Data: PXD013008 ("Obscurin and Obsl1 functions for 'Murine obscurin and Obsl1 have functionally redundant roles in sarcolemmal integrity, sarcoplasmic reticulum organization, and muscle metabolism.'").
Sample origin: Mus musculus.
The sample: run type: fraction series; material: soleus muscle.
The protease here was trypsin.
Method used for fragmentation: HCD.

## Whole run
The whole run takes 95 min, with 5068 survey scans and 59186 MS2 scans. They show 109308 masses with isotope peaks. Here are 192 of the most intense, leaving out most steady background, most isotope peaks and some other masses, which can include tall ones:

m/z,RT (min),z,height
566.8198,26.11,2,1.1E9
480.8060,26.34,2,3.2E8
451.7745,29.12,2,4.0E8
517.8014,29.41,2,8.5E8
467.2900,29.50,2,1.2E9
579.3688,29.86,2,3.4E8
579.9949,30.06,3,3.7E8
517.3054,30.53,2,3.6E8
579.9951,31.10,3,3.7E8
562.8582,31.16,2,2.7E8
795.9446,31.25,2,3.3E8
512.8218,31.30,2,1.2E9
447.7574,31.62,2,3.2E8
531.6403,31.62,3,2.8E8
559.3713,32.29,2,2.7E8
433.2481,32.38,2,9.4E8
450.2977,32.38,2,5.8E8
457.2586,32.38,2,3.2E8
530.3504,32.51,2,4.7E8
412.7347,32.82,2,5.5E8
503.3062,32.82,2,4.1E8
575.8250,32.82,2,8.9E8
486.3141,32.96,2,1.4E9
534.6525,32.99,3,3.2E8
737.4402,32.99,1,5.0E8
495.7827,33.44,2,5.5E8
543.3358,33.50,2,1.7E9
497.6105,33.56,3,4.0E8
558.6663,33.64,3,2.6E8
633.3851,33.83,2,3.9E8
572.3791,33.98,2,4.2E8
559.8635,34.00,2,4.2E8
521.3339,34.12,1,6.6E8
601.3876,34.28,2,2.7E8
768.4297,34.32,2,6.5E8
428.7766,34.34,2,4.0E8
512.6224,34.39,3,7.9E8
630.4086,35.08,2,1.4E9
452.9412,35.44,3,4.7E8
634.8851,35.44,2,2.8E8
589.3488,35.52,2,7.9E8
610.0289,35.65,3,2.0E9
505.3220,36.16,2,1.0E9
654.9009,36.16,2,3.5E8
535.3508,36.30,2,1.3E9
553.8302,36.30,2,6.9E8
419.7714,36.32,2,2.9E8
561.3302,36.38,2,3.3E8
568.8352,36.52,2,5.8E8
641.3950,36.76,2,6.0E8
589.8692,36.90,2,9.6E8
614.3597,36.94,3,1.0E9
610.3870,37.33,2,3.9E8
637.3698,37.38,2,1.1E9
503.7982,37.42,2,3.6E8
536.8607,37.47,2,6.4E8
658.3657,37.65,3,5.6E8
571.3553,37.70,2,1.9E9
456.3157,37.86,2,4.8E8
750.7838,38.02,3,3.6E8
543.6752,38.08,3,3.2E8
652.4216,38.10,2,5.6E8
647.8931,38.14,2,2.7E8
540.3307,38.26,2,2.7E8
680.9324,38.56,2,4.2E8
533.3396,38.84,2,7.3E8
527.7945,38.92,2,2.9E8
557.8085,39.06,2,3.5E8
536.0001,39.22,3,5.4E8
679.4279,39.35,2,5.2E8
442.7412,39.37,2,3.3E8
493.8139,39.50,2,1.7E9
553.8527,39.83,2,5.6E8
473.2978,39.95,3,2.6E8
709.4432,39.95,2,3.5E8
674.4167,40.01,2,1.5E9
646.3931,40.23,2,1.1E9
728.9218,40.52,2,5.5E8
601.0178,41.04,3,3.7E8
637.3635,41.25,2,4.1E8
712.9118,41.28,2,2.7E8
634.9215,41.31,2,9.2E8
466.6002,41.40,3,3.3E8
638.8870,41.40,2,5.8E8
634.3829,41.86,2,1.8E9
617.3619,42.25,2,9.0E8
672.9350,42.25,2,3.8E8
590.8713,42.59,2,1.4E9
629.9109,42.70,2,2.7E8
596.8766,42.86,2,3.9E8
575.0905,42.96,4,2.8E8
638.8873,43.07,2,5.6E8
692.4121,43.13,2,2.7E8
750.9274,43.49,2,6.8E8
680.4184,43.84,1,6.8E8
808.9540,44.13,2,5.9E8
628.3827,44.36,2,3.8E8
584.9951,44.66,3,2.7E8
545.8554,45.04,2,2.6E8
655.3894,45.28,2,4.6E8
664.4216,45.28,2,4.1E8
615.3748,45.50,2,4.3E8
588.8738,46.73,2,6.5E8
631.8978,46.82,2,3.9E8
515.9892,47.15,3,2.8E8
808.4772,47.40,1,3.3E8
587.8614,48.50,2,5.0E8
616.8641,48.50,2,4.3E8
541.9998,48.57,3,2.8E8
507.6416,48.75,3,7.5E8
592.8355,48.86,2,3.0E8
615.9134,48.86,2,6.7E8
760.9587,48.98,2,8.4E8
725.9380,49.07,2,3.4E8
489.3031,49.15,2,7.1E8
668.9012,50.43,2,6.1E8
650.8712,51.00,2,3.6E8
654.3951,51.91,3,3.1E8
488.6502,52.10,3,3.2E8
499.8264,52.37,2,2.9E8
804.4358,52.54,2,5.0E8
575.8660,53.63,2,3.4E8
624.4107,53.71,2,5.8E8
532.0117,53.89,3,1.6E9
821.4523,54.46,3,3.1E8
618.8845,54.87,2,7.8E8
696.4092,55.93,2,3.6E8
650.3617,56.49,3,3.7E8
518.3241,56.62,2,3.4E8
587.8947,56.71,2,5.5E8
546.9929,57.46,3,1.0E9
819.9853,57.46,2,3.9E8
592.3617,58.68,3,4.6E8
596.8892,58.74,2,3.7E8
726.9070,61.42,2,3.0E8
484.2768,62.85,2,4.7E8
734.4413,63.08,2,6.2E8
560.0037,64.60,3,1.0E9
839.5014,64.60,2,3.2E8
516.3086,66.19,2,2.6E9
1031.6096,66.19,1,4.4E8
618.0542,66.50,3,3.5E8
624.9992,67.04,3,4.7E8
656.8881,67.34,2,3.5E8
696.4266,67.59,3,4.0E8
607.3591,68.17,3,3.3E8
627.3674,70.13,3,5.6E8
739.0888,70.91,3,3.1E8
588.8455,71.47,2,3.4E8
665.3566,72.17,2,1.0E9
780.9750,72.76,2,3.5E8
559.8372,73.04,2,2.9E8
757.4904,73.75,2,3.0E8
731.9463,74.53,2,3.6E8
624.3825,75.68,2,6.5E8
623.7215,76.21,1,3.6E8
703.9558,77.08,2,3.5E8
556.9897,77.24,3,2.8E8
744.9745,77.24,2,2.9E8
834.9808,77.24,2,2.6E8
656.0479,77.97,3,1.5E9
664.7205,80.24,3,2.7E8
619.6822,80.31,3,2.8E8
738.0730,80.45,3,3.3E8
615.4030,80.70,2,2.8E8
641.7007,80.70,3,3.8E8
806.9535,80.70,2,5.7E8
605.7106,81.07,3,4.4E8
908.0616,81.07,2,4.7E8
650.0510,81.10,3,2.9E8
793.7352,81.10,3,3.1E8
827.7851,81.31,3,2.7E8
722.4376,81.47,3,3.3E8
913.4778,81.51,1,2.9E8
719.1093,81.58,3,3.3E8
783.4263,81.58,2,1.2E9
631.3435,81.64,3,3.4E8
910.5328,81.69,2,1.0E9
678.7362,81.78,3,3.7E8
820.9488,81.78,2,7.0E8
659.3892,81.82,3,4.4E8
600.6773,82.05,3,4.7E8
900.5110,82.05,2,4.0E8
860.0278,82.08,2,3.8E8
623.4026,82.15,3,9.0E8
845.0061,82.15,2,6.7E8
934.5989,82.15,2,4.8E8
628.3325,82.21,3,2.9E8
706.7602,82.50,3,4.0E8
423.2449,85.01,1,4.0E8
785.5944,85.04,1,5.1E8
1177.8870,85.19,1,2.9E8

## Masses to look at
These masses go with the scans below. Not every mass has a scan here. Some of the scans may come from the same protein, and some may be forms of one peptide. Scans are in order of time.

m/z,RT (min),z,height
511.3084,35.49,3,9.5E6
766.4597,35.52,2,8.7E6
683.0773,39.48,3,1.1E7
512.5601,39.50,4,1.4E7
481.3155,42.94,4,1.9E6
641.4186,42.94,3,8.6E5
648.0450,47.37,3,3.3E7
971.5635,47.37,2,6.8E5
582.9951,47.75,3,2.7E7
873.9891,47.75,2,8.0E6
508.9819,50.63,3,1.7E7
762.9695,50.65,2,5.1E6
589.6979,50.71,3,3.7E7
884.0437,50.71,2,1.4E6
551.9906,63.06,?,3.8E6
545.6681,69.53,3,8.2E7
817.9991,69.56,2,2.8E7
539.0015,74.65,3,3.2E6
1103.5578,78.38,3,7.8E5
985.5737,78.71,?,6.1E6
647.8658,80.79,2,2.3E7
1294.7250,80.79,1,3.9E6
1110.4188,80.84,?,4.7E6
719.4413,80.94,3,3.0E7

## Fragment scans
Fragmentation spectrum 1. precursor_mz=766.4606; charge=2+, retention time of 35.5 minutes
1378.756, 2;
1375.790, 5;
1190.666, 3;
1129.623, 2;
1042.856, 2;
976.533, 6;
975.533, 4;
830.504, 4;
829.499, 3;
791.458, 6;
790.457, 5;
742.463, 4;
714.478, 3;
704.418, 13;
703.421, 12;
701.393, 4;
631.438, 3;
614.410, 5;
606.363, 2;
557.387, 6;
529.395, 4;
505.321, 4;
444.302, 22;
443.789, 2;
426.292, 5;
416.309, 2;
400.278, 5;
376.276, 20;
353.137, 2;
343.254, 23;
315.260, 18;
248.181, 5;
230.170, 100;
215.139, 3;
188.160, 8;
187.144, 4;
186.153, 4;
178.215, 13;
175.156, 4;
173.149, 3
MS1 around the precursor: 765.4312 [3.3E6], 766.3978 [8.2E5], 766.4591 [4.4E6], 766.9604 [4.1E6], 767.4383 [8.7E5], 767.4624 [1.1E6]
Peak identities: 187.144 internal-TI-CO; 215.139 internal-TI; 230.170 cleaved tag; 315.260 a1; 343.254 b1; 376.276 y1; 416.309 a2; 426.292 b2-H2O; 444.302 b2; 505.321 y2; 529.395 a3; 557.387 b3; 606.363 y3; 614.410 b4; 703.421 y4; 742.463 b5; 790.457 y5; 829.499 b6; 975.533 y7
Assignment: [TMT6plex]-ITIGQSPTEK[TMT6plex] [99%]

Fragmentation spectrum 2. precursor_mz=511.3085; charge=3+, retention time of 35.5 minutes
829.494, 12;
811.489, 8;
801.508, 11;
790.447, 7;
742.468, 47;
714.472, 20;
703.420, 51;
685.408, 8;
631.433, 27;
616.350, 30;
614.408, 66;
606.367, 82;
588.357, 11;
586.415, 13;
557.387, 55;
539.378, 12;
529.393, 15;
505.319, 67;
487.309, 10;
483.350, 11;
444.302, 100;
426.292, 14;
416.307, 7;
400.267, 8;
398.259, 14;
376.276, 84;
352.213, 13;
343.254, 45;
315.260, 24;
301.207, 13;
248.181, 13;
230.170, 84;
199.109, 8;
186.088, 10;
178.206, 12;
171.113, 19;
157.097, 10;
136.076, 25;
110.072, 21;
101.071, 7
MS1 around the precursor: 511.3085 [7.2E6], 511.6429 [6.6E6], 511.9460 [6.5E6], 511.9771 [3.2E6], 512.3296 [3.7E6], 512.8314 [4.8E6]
Same neutral mass as scan 1, in a different charge state and at about the same time. The peaks in common include that scan's b4, b5, b6, y1, y2, y3, y4 and y5.
Peak identities: 101.071 immonium Q; 171.113 internal-IG; 186.088 internal-GQ; 199.109 internal-PT; 230.170 cleaved tag; 315.260 a1; 343.254 b1; 352.213 y4²⁺; 376.276 y1; 416.307 a2; 426.292 b2-H2O; 444.302 b2; 487.309 y2-H2O; 505.319 y2; 529.393 a3; 539.378 b3-H2O; 557.387 b3; 586.415 a4; 588.357 y3-H2O; 606.367 y3; 614.408 b4; 685.408 y4-H2O; 703.420 y4; 714.472 a5; 742.468 b5; 790.447 y5; 801.508 a6; 811.489 b6-H2O; 829.494 b6
Assignment: [TMT6plex]-ITIGQSPTEK[TMT6plex] [99%]

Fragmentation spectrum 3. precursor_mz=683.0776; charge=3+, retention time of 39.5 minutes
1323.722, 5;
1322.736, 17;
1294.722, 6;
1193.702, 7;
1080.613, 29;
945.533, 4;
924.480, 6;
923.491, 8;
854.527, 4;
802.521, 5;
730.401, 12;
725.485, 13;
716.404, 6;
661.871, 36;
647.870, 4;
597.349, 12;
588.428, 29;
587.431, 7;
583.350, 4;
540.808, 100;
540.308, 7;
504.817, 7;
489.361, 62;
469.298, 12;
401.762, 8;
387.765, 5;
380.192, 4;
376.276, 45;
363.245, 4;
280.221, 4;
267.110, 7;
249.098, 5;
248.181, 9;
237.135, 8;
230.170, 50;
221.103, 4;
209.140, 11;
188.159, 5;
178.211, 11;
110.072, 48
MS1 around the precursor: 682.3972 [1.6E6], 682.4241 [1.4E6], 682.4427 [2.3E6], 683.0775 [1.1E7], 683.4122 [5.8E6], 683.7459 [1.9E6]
Peak identities: 110.072 immonium H; 209.140 internal-HV-CO; 230.170 cleaved tag; 237.135 internal-HV; 249.098 internal-EH-H2O; 267.110 internal-EH; 363.245 y4²⁺; 376.276 y1; 380.192 internal-IEH; 401.762 b3²⁺; 489.361 y2; 540.808 b5²⁺; 587.431 b1; 588.428 y3; 597.349 b6²⁺; 661.871 b7²⁺; 725.485 y4; 730.401 b8²⁺; 802.521 b3; 854.527 y5; 1080.613 b5; 1193.702 b6; 1322.736 b7
Assignment: [TMT6plex]-K[TMT6plex]TNYDIEHVIK[TMT6plex] [99%]

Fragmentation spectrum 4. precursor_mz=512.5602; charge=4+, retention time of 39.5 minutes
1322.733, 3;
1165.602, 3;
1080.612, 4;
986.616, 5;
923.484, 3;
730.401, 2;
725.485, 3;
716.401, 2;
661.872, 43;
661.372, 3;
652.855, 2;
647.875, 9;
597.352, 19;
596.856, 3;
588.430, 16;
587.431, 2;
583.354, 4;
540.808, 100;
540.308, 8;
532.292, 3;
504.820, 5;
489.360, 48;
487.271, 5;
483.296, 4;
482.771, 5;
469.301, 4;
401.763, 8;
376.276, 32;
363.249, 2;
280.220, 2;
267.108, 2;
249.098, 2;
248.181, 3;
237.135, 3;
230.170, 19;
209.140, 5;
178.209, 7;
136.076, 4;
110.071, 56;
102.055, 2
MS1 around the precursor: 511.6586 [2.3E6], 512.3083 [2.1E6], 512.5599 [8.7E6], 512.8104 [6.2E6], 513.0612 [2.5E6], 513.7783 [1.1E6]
The same neutral mass as scan 3, in a different charge state and at about the same time. Shared peaks include scan 3's b7, b7²⁺, b8²⁺, y1, y2, y3, y4 and y4²⁺.
Peak identities: 102.055 immonium E; 110.071 immonium H; 136.076 immonium Y; 209.140 internal-HV-CO; 230.170 cleaved tag; 237.135 internal-HV; 249.098 internal-EH-H2O; 267.108 internal-EH; 363.249 y4²⁺; 376.276 y1; 401.763 b3²⁺; 483.296 b4²⁺; 487.271 b8³⁺; 489.360 y2; 532.292 b5-NH3²⁺; 540.808 b5²⁺; 587.431 b1; 588.430 y3; 597.352 b6²⁺; 661.872 b7²⁺; 725.485 y4; 730.401 b8²⁺; 1080.612 b5; 1322.733 b7
Assignment: [TMT6plex]-K[TMT6plex]TNYDIEHVIK[TMT6plex] [99%]

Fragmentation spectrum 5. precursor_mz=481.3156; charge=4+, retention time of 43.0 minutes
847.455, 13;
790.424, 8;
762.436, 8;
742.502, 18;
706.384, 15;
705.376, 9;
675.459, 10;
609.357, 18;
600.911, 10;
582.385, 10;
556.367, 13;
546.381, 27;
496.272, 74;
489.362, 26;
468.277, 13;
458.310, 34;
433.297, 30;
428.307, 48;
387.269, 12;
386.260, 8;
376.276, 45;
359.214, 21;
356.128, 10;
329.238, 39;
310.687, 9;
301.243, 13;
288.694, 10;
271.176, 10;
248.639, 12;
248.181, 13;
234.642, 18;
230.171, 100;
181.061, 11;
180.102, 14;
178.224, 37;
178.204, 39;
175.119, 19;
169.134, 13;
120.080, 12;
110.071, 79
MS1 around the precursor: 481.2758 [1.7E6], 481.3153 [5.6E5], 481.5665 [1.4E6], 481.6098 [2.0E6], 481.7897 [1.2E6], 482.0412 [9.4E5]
Peak identities: 110.071 immonium H; 230.171 cleaved tag; 248.639 b2²⁺; 359.214 b1; 376.276 y1; 433.297 y2; 468.277 a2; 496.272 b2; 546.381 y3; 556.367 internal-TK[TMT6plex]P; 600.911 y7²⁺; 609.357 b3; 742.502 y5
Assignment: [TMT6plex]-EHLITK[TMT6plex]PVLGK[TMT6plex] [99%]

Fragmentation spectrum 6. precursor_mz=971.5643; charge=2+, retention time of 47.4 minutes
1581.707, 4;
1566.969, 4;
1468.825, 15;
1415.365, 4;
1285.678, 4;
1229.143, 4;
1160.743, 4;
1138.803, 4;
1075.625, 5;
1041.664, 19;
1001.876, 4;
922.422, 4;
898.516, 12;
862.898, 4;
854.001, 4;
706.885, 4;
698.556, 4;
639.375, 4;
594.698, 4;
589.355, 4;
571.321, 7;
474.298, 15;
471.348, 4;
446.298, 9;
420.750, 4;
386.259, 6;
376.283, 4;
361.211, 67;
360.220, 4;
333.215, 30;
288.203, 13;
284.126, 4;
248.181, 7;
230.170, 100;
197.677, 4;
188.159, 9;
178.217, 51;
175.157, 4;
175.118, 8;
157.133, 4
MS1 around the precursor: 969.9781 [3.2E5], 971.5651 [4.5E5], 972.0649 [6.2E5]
Peak identities: 175.118 y1; 230.170 cleaved tag; 284.126 internal-PGE; 288.203 y2; 333.215 a1; 361.211 b1; 446.298 a2; 474.298 b2; 571.321 y5; 898.516 internal-PTNDLK[TMT6plex]; 1041.664 y7; 1468.825 y11
Assignment: [TMT6plex]-MIPTNDLK[TMT6plex]PGELR [99%]

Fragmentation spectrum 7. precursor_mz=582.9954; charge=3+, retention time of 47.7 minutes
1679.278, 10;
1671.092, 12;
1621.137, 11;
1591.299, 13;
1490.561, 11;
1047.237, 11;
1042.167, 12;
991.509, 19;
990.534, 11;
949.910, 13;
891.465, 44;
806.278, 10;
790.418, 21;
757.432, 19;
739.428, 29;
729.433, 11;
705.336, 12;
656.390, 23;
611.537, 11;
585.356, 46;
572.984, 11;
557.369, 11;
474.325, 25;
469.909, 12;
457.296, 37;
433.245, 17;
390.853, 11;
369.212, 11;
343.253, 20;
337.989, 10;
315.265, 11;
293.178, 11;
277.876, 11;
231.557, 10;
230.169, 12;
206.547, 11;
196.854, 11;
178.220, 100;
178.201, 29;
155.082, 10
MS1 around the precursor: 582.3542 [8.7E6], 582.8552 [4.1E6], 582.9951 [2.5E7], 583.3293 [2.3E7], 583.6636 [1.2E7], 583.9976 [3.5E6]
Peak identities: 230.169 cleaved tag; 343.253 b1; 433.245 y4; 457.296 b2; 585.356 b3; 656.390 b4; 739.428 b5-H2O; 757.432 b5; 790.418 y7; 891.465 y8; 990.534 y9
Assignment: [TMT6plex]-LNQATVTSNRPGLF [99%]

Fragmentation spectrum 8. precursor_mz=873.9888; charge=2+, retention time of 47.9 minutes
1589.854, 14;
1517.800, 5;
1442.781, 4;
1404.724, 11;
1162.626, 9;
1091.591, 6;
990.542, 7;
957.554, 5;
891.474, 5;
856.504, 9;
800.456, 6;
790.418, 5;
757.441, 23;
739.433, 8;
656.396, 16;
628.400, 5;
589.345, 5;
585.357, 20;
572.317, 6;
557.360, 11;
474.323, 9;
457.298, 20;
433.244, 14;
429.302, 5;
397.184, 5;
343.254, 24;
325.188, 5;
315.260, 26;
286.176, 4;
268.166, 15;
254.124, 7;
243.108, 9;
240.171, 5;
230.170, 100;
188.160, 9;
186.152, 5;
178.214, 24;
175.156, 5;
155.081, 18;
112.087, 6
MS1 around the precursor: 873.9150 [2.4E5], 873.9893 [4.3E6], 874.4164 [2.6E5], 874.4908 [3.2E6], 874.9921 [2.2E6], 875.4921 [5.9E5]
Same neutral mass as scan 7, at another charge and at about the same time. Recurring here: that scan's b2, b3, b4, b5, y4, y7, y8 and y9.
Peak identities: 112.087 immonium R-NH3; 155.081 internal-PG; 230.170 cleaved tag; 243.108 internal-NQ; 268.166 internal-PGL; 315.260 a1; 343.254 b1; 429.302 a2; 433.244 y4; 457.298 b2; 557.360 a3; 572.317 y5-NH3; 585.357 b3; 589.345 y5; 628.400 a4; 656.396 b4; 739.433 b5-H2O; 757.441 b5; 790.418 y7; 856.504 b6; 891.474 y8; 957.554 b7; 990.542 y9; 1091.591 y10; 1162.626 y11; 1404.724 y13
Assignment: [TMT6plex]-LNQATVTSNRPGLF [99%]

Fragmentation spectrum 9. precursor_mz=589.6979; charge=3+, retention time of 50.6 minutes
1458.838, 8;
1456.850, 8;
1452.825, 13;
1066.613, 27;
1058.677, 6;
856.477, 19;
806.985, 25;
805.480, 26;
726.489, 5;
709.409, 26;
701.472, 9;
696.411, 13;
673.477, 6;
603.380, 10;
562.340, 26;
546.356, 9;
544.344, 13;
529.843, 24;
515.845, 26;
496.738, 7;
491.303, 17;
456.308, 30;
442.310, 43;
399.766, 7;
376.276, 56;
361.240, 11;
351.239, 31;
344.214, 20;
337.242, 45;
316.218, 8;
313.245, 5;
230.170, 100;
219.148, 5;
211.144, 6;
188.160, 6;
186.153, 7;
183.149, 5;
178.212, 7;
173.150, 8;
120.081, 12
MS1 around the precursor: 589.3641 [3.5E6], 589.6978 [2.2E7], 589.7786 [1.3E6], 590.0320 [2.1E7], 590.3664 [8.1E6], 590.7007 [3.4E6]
Peak identities: 120.081 immonium F; 183.149 internal-PL-CO; 211.144 internal-PL; 230.170 cleaved tag; 316.218 a1; 344.214 b1; 351.239 b2²⁺; 376.276 y1; 399.766 b3²⁺; 456.308 b4²⁺; 491.303 y2; 529.843 b5²⁺; 562.340 y3; 603.380 b6²⁺; 673.477 a2; 696.411 b8²⁺; 701.472 b2; 709.409 y4; 856.477 y5; 1058.677 b5; 1066.613 y7
Assignment: [TMT6plex]-NK[TMT6plex]PLFFADK[TMT6plex] [99%]

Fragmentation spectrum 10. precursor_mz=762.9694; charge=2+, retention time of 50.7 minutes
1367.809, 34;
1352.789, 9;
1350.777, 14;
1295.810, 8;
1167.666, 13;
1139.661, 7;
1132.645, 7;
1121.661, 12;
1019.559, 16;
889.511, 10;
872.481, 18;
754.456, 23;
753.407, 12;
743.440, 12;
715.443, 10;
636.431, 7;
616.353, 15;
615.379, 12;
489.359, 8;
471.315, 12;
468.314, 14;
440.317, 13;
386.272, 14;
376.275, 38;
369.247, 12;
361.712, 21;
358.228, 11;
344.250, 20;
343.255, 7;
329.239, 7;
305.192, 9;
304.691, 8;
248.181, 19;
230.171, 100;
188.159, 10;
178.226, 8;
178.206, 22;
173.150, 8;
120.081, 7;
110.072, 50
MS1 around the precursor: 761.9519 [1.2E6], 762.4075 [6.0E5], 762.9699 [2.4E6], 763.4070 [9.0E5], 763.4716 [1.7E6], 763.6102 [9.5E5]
Peak identities: 120.081 immonium F; 230.171 cleaved tag; 376.275 y1; 386.272 b1; 468.314 b2-NH3; 489.359 y2; 615.379 b3-NH3; 636.431 y3; 743.440 b4-NH3; 754.456 precursor-NH3²⁺; 872.481 b5-NH3; 889.511 b5; 1019.559 b6-NH3; 1121.661 y7-H2O; 1132.645 b7-NH3; 1139.661 y7
Assignment: [TMT6plex]-RVFQEFIK[TMT6plex] [95%]

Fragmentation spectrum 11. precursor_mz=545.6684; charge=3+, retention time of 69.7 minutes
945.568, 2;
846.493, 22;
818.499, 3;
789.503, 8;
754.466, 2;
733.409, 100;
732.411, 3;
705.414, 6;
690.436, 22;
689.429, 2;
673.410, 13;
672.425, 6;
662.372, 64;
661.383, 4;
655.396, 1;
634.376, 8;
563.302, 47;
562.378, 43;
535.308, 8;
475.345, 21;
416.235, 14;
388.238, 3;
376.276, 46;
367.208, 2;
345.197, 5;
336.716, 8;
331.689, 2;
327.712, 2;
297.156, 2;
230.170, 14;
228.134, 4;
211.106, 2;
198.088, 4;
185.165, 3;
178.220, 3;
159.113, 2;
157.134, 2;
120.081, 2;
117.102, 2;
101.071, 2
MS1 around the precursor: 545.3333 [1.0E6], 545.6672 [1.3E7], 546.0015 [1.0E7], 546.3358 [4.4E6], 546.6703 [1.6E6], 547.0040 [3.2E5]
Peak identities: 101.071 immonium Q; 120.081 immonium F; 228.134 internal-VQ; 230.170 cleaved tag; 336.716 y4-H2O²⁺; 345.197 b1; 376.276 y1; 388.238 a2; 416.235 b2; 475.345 y2; 535.308 a3; 562.378 y3; 563.302 b3; 634.376 a4; 662.372 b4; 672.425 y4-H2O; 673.410 y4-NH3; 690.436 y4; 705.414 a5; 733.409 b5; 789.503 y5; 818.499 a6; 846.493 b6; 945.568 b7
Assignment: [TMT6plex]-DAFVAIVQSVK[TMT6plex] [99%]

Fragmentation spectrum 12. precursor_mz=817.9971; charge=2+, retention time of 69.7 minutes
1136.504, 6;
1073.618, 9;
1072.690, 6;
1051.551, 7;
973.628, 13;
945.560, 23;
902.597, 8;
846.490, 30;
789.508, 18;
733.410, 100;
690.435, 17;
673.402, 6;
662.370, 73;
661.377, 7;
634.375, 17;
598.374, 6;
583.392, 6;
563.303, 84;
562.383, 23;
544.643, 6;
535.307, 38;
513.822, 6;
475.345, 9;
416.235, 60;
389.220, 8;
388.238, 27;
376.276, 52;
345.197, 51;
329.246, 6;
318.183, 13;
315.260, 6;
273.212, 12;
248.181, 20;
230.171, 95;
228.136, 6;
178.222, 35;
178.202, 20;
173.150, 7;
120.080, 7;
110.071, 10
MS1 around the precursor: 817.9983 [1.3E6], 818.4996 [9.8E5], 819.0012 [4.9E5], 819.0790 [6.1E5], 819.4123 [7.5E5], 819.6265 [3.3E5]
Same neutral mass as scan 11, at another charge and at about the same time. The peaks in common include that scan's b5, b6, b7, y1, y2, y3, y4 and y5.
Peak identities: 120.080 immonium F; 228.136 internal-VQ; 230.171 cleaved tag; 318.183 internal-AFV; 345.197 b1; 376.276 y1; 388.238 a2; 389.220 internal-AFVA; 416.235 b2; 475.345 y2; 535.307 a3; 562.383 y3; 563.303 b3; 634.375 a4; 662.370 b4; 673.402 y4-NH3; 690.435 y4; 733.410 b5; 789.508 y5; 846.490 b6; 902.597 y6; 945.560 b7; 973.628 y7; 1072.690 y8; 1073.618 b8
Assignment: [TMT6plex]-DAFVAIVQSVK[TMT6plex] [99%]

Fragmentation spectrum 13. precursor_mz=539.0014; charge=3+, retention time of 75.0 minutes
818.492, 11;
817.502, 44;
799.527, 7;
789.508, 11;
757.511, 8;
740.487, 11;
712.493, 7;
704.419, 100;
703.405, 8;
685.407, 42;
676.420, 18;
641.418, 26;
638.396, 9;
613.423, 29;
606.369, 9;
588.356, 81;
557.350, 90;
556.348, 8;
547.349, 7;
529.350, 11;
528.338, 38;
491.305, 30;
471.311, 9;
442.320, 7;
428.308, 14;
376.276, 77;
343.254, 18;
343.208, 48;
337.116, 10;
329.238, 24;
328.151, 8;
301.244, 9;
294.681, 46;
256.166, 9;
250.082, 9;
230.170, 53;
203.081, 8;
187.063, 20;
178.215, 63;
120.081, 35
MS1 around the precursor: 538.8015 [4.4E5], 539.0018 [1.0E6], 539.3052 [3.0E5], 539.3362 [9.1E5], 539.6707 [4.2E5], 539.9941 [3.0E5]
Peak identities: 120.081 immonium F; 230.170 cleaved tag; 294.681 y3²⁺; 301.244 a1; 329.238 b1; 343.208 y4²⁺; 376.276 y1; 428.308 b2; 491.305 y2; 529.350 a3; 557.350 b3; 588.356 y3; 676.420 a4; 685.407 y4; 704.419 b4; 789.508 a5; 817.502 b5
Assignment: [TMT6plex]-VVEFLLPPDK[TMT6plex] [99%]

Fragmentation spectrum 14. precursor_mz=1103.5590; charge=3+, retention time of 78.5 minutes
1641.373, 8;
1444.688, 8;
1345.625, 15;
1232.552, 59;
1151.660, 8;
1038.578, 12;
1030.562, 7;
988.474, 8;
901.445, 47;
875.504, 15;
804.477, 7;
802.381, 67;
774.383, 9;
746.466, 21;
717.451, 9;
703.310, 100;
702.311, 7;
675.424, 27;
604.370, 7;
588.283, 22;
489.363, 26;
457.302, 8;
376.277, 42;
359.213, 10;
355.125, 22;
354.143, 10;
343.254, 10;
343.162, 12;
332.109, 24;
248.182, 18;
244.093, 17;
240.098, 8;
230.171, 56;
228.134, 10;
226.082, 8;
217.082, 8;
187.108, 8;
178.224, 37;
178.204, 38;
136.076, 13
Peak identities: 136.076 immonium Y; 187.108 internal-VS; 217.082 internal-SE; 228.134 internal-VQ; 230.171 cleaved tag; 244.093 internal-QD; 332.109 internal-SED; 343.162 internal-QDV; 359.213 b1; 376.277 y1; 489.363 y2; 588.283 b3; 675.424 y4; 703.310 b4; 746.466 y5; 774.383 a5; 802.381 b5; 875.504 y6; 901.445 b6; 988.474 b7; 1038.578 y7; 1151.660 y8; 1232.552 b9; 1345.625 b10; 1444.688 b11
Assignment: [TMT6plex]-ENDDVVSEDLVQQDVQDLYEAGELK[TMT6plex] [90%]

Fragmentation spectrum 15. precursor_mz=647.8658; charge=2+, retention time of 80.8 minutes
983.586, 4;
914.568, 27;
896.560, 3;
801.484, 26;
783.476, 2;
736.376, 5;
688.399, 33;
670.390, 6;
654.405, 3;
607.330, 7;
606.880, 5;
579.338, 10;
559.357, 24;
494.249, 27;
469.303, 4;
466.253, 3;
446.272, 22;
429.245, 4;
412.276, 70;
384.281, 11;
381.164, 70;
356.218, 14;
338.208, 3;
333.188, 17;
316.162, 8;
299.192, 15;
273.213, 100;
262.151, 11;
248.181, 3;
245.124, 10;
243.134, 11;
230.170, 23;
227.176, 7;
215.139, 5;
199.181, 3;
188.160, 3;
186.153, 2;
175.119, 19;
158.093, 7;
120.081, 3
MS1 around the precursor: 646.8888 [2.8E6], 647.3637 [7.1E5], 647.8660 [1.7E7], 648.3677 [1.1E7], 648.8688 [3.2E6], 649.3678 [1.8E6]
Peak identities: 158.093 y1-NH3; 175.119 y1; 199.181 internal-LI-CO; 215.139 internal-IE-CO; 227.176 internal-LI; 230.170 cleaved tag; 243.134 internal-IE; 245.124 y2-NH3; 262.151 y2; 316.162 y3-NH3; 333.188 y3; 338.208 internal-LIE-H2O; 356.218 internal-LIE; 381.164 b1; 429.245 y4-NH3; 446.272 y4; 466.253 a2; 469.303 internal-LIEI; 494.249 b2; 559.357 y5; 579.338 a3; 607.330 b3; 670.390 y6-H2O; 688.399 y6; 736.376 b4; 783.476 y7-H2O; 801.484 y7; 896.560 y8-H2O; 914.568 y8
Assignment: [TMT6plex]-C[Trioxidation]LIEILASR [90%]

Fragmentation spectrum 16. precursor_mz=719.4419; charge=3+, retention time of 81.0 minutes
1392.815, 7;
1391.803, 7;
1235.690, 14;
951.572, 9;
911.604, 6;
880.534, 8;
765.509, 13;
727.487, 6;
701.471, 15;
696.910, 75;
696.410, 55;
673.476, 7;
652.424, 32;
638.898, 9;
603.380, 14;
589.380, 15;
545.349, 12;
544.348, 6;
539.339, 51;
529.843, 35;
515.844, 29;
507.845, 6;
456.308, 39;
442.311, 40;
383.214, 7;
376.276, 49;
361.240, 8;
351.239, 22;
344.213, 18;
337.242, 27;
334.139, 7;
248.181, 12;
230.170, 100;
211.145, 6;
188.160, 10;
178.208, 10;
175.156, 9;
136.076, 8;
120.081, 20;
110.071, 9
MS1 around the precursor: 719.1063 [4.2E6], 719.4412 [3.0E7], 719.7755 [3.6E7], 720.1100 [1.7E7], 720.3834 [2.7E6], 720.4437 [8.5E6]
Peak identities: 120.081 immonium F; 136.076 immonium Y; 211.145 internal-PL; 230.170 cleaved tag; 334.139 internal-FAD; 344.213 b1; 351.239 b2²⁺; 376.276 y1; 456.308 b4²⁺; 529.843 b5²⁺; 539.339 y2; 603.380 b6²⁺; 638.898 b7²⁺; 652.424 y3; 673.476 a2; 696.410 b8²⁺; 696.910 b8²⁺ M+1; 701.471 b2; 765.509 y4; 880.534 y5; 911.604 b4; 951.572 y6; 1391.803 b8; 1392.815 b8 M+1
Assignment: [TMT6plex]-NK[TMT6plex]PLFFADILYK[TMT6plex] [99%]

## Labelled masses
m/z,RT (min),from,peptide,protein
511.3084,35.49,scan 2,[TMT6plex]-ITIGQSPTEK[TMT6plex],Mthfd1
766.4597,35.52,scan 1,[TMT6plex]-ITIGQSPTEK[TMT6plex],Mthfd1
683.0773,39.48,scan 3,[TMT6plex]-K[TMT6plex]TNYDIEHVIK[TMT6plex],Anxa6
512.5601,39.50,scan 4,[TMT6plex]-K[TMT6plex]TNYDIEHVIK[TMT6plex],Anxa6
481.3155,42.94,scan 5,[TMT6plex]-EHLITK[TMT6plex]PVLGK[TMT6plex],Eprs1
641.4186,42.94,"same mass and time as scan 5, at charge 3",[TMT6plex]-EHLITK[TMT6plex]PVLGK[TMT6plex],Eprs1
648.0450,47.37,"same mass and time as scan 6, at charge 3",[TMT6plex]-MIPTNDLK[TMT6plex]PGELR,Mtco2
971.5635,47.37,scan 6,[TMT6plex]-MIPTNDLK[TMT6plex]PGELR,Mtco2
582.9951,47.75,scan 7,[TMT6plex]-LNQATVTSNRPGLF,Mtco2
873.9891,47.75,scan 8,[TMT6plex]-LNQATVTSNRPGLF,Mtco2
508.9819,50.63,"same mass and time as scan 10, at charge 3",[TMT6plex]-RVFQEFIK[TMT6plex],Anxa6
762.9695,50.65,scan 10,[TMT6plex]-RVFQEFIK[TMT6plex],Anxa6
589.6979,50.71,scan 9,[TMT6plex]-NK[TMT6plex]PLFFADK[TMT6plex],Anxa6
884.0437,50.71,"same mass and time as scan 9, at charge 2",[TMT6plex]-NK[TMT6plex]PLFFADK[TMT6plex],Anxa6
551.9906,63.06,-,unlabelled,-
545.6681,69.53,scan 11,[TMT6plex]-DAFVAIVQSVK[TMT6plex],Anxa6
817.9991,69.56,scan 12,[TMT6plex]-DAFVAIVQSVK[TMT6plex],Anxa6
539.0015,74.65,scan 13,[TMT6plex]-VVEFLLPPDK[TMT6plex],Plin1
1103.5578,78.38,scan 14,[TMT6plex]-ENDDVVSEDLVQQDVQDLYEAGELK[TMT6plex],Anxa6
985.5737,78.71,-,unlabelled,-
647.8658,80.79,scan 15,[TMT6plex]-C[Trioxidation]LIEILASR,Anxa6 (or a close relative)
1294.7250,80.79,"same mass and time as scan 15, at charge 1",[TMT6plex]-C[Trioxidation]LIEILASR,Anxa6 (or a close relative)
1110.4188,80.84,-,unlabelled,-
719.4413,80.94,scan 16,[TMT6plex]-NK[TMT6plex]PLFFADILYK[TMT6plex],a variant or close relative of Anxa6

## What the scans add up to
- Scans 3, 4, 9, 10, 11, 12, 14, 15 and 16: 7 peptides of Annexin A6 (Anxa6, P14824) or of its close relatives.
- Scans 6, 7 and 8: 2 peptides of Cytochrome c oxidase subunit 2 (Mtco2, P00405). These scans cover residues 122-134 and 179-192 of its 227 residues.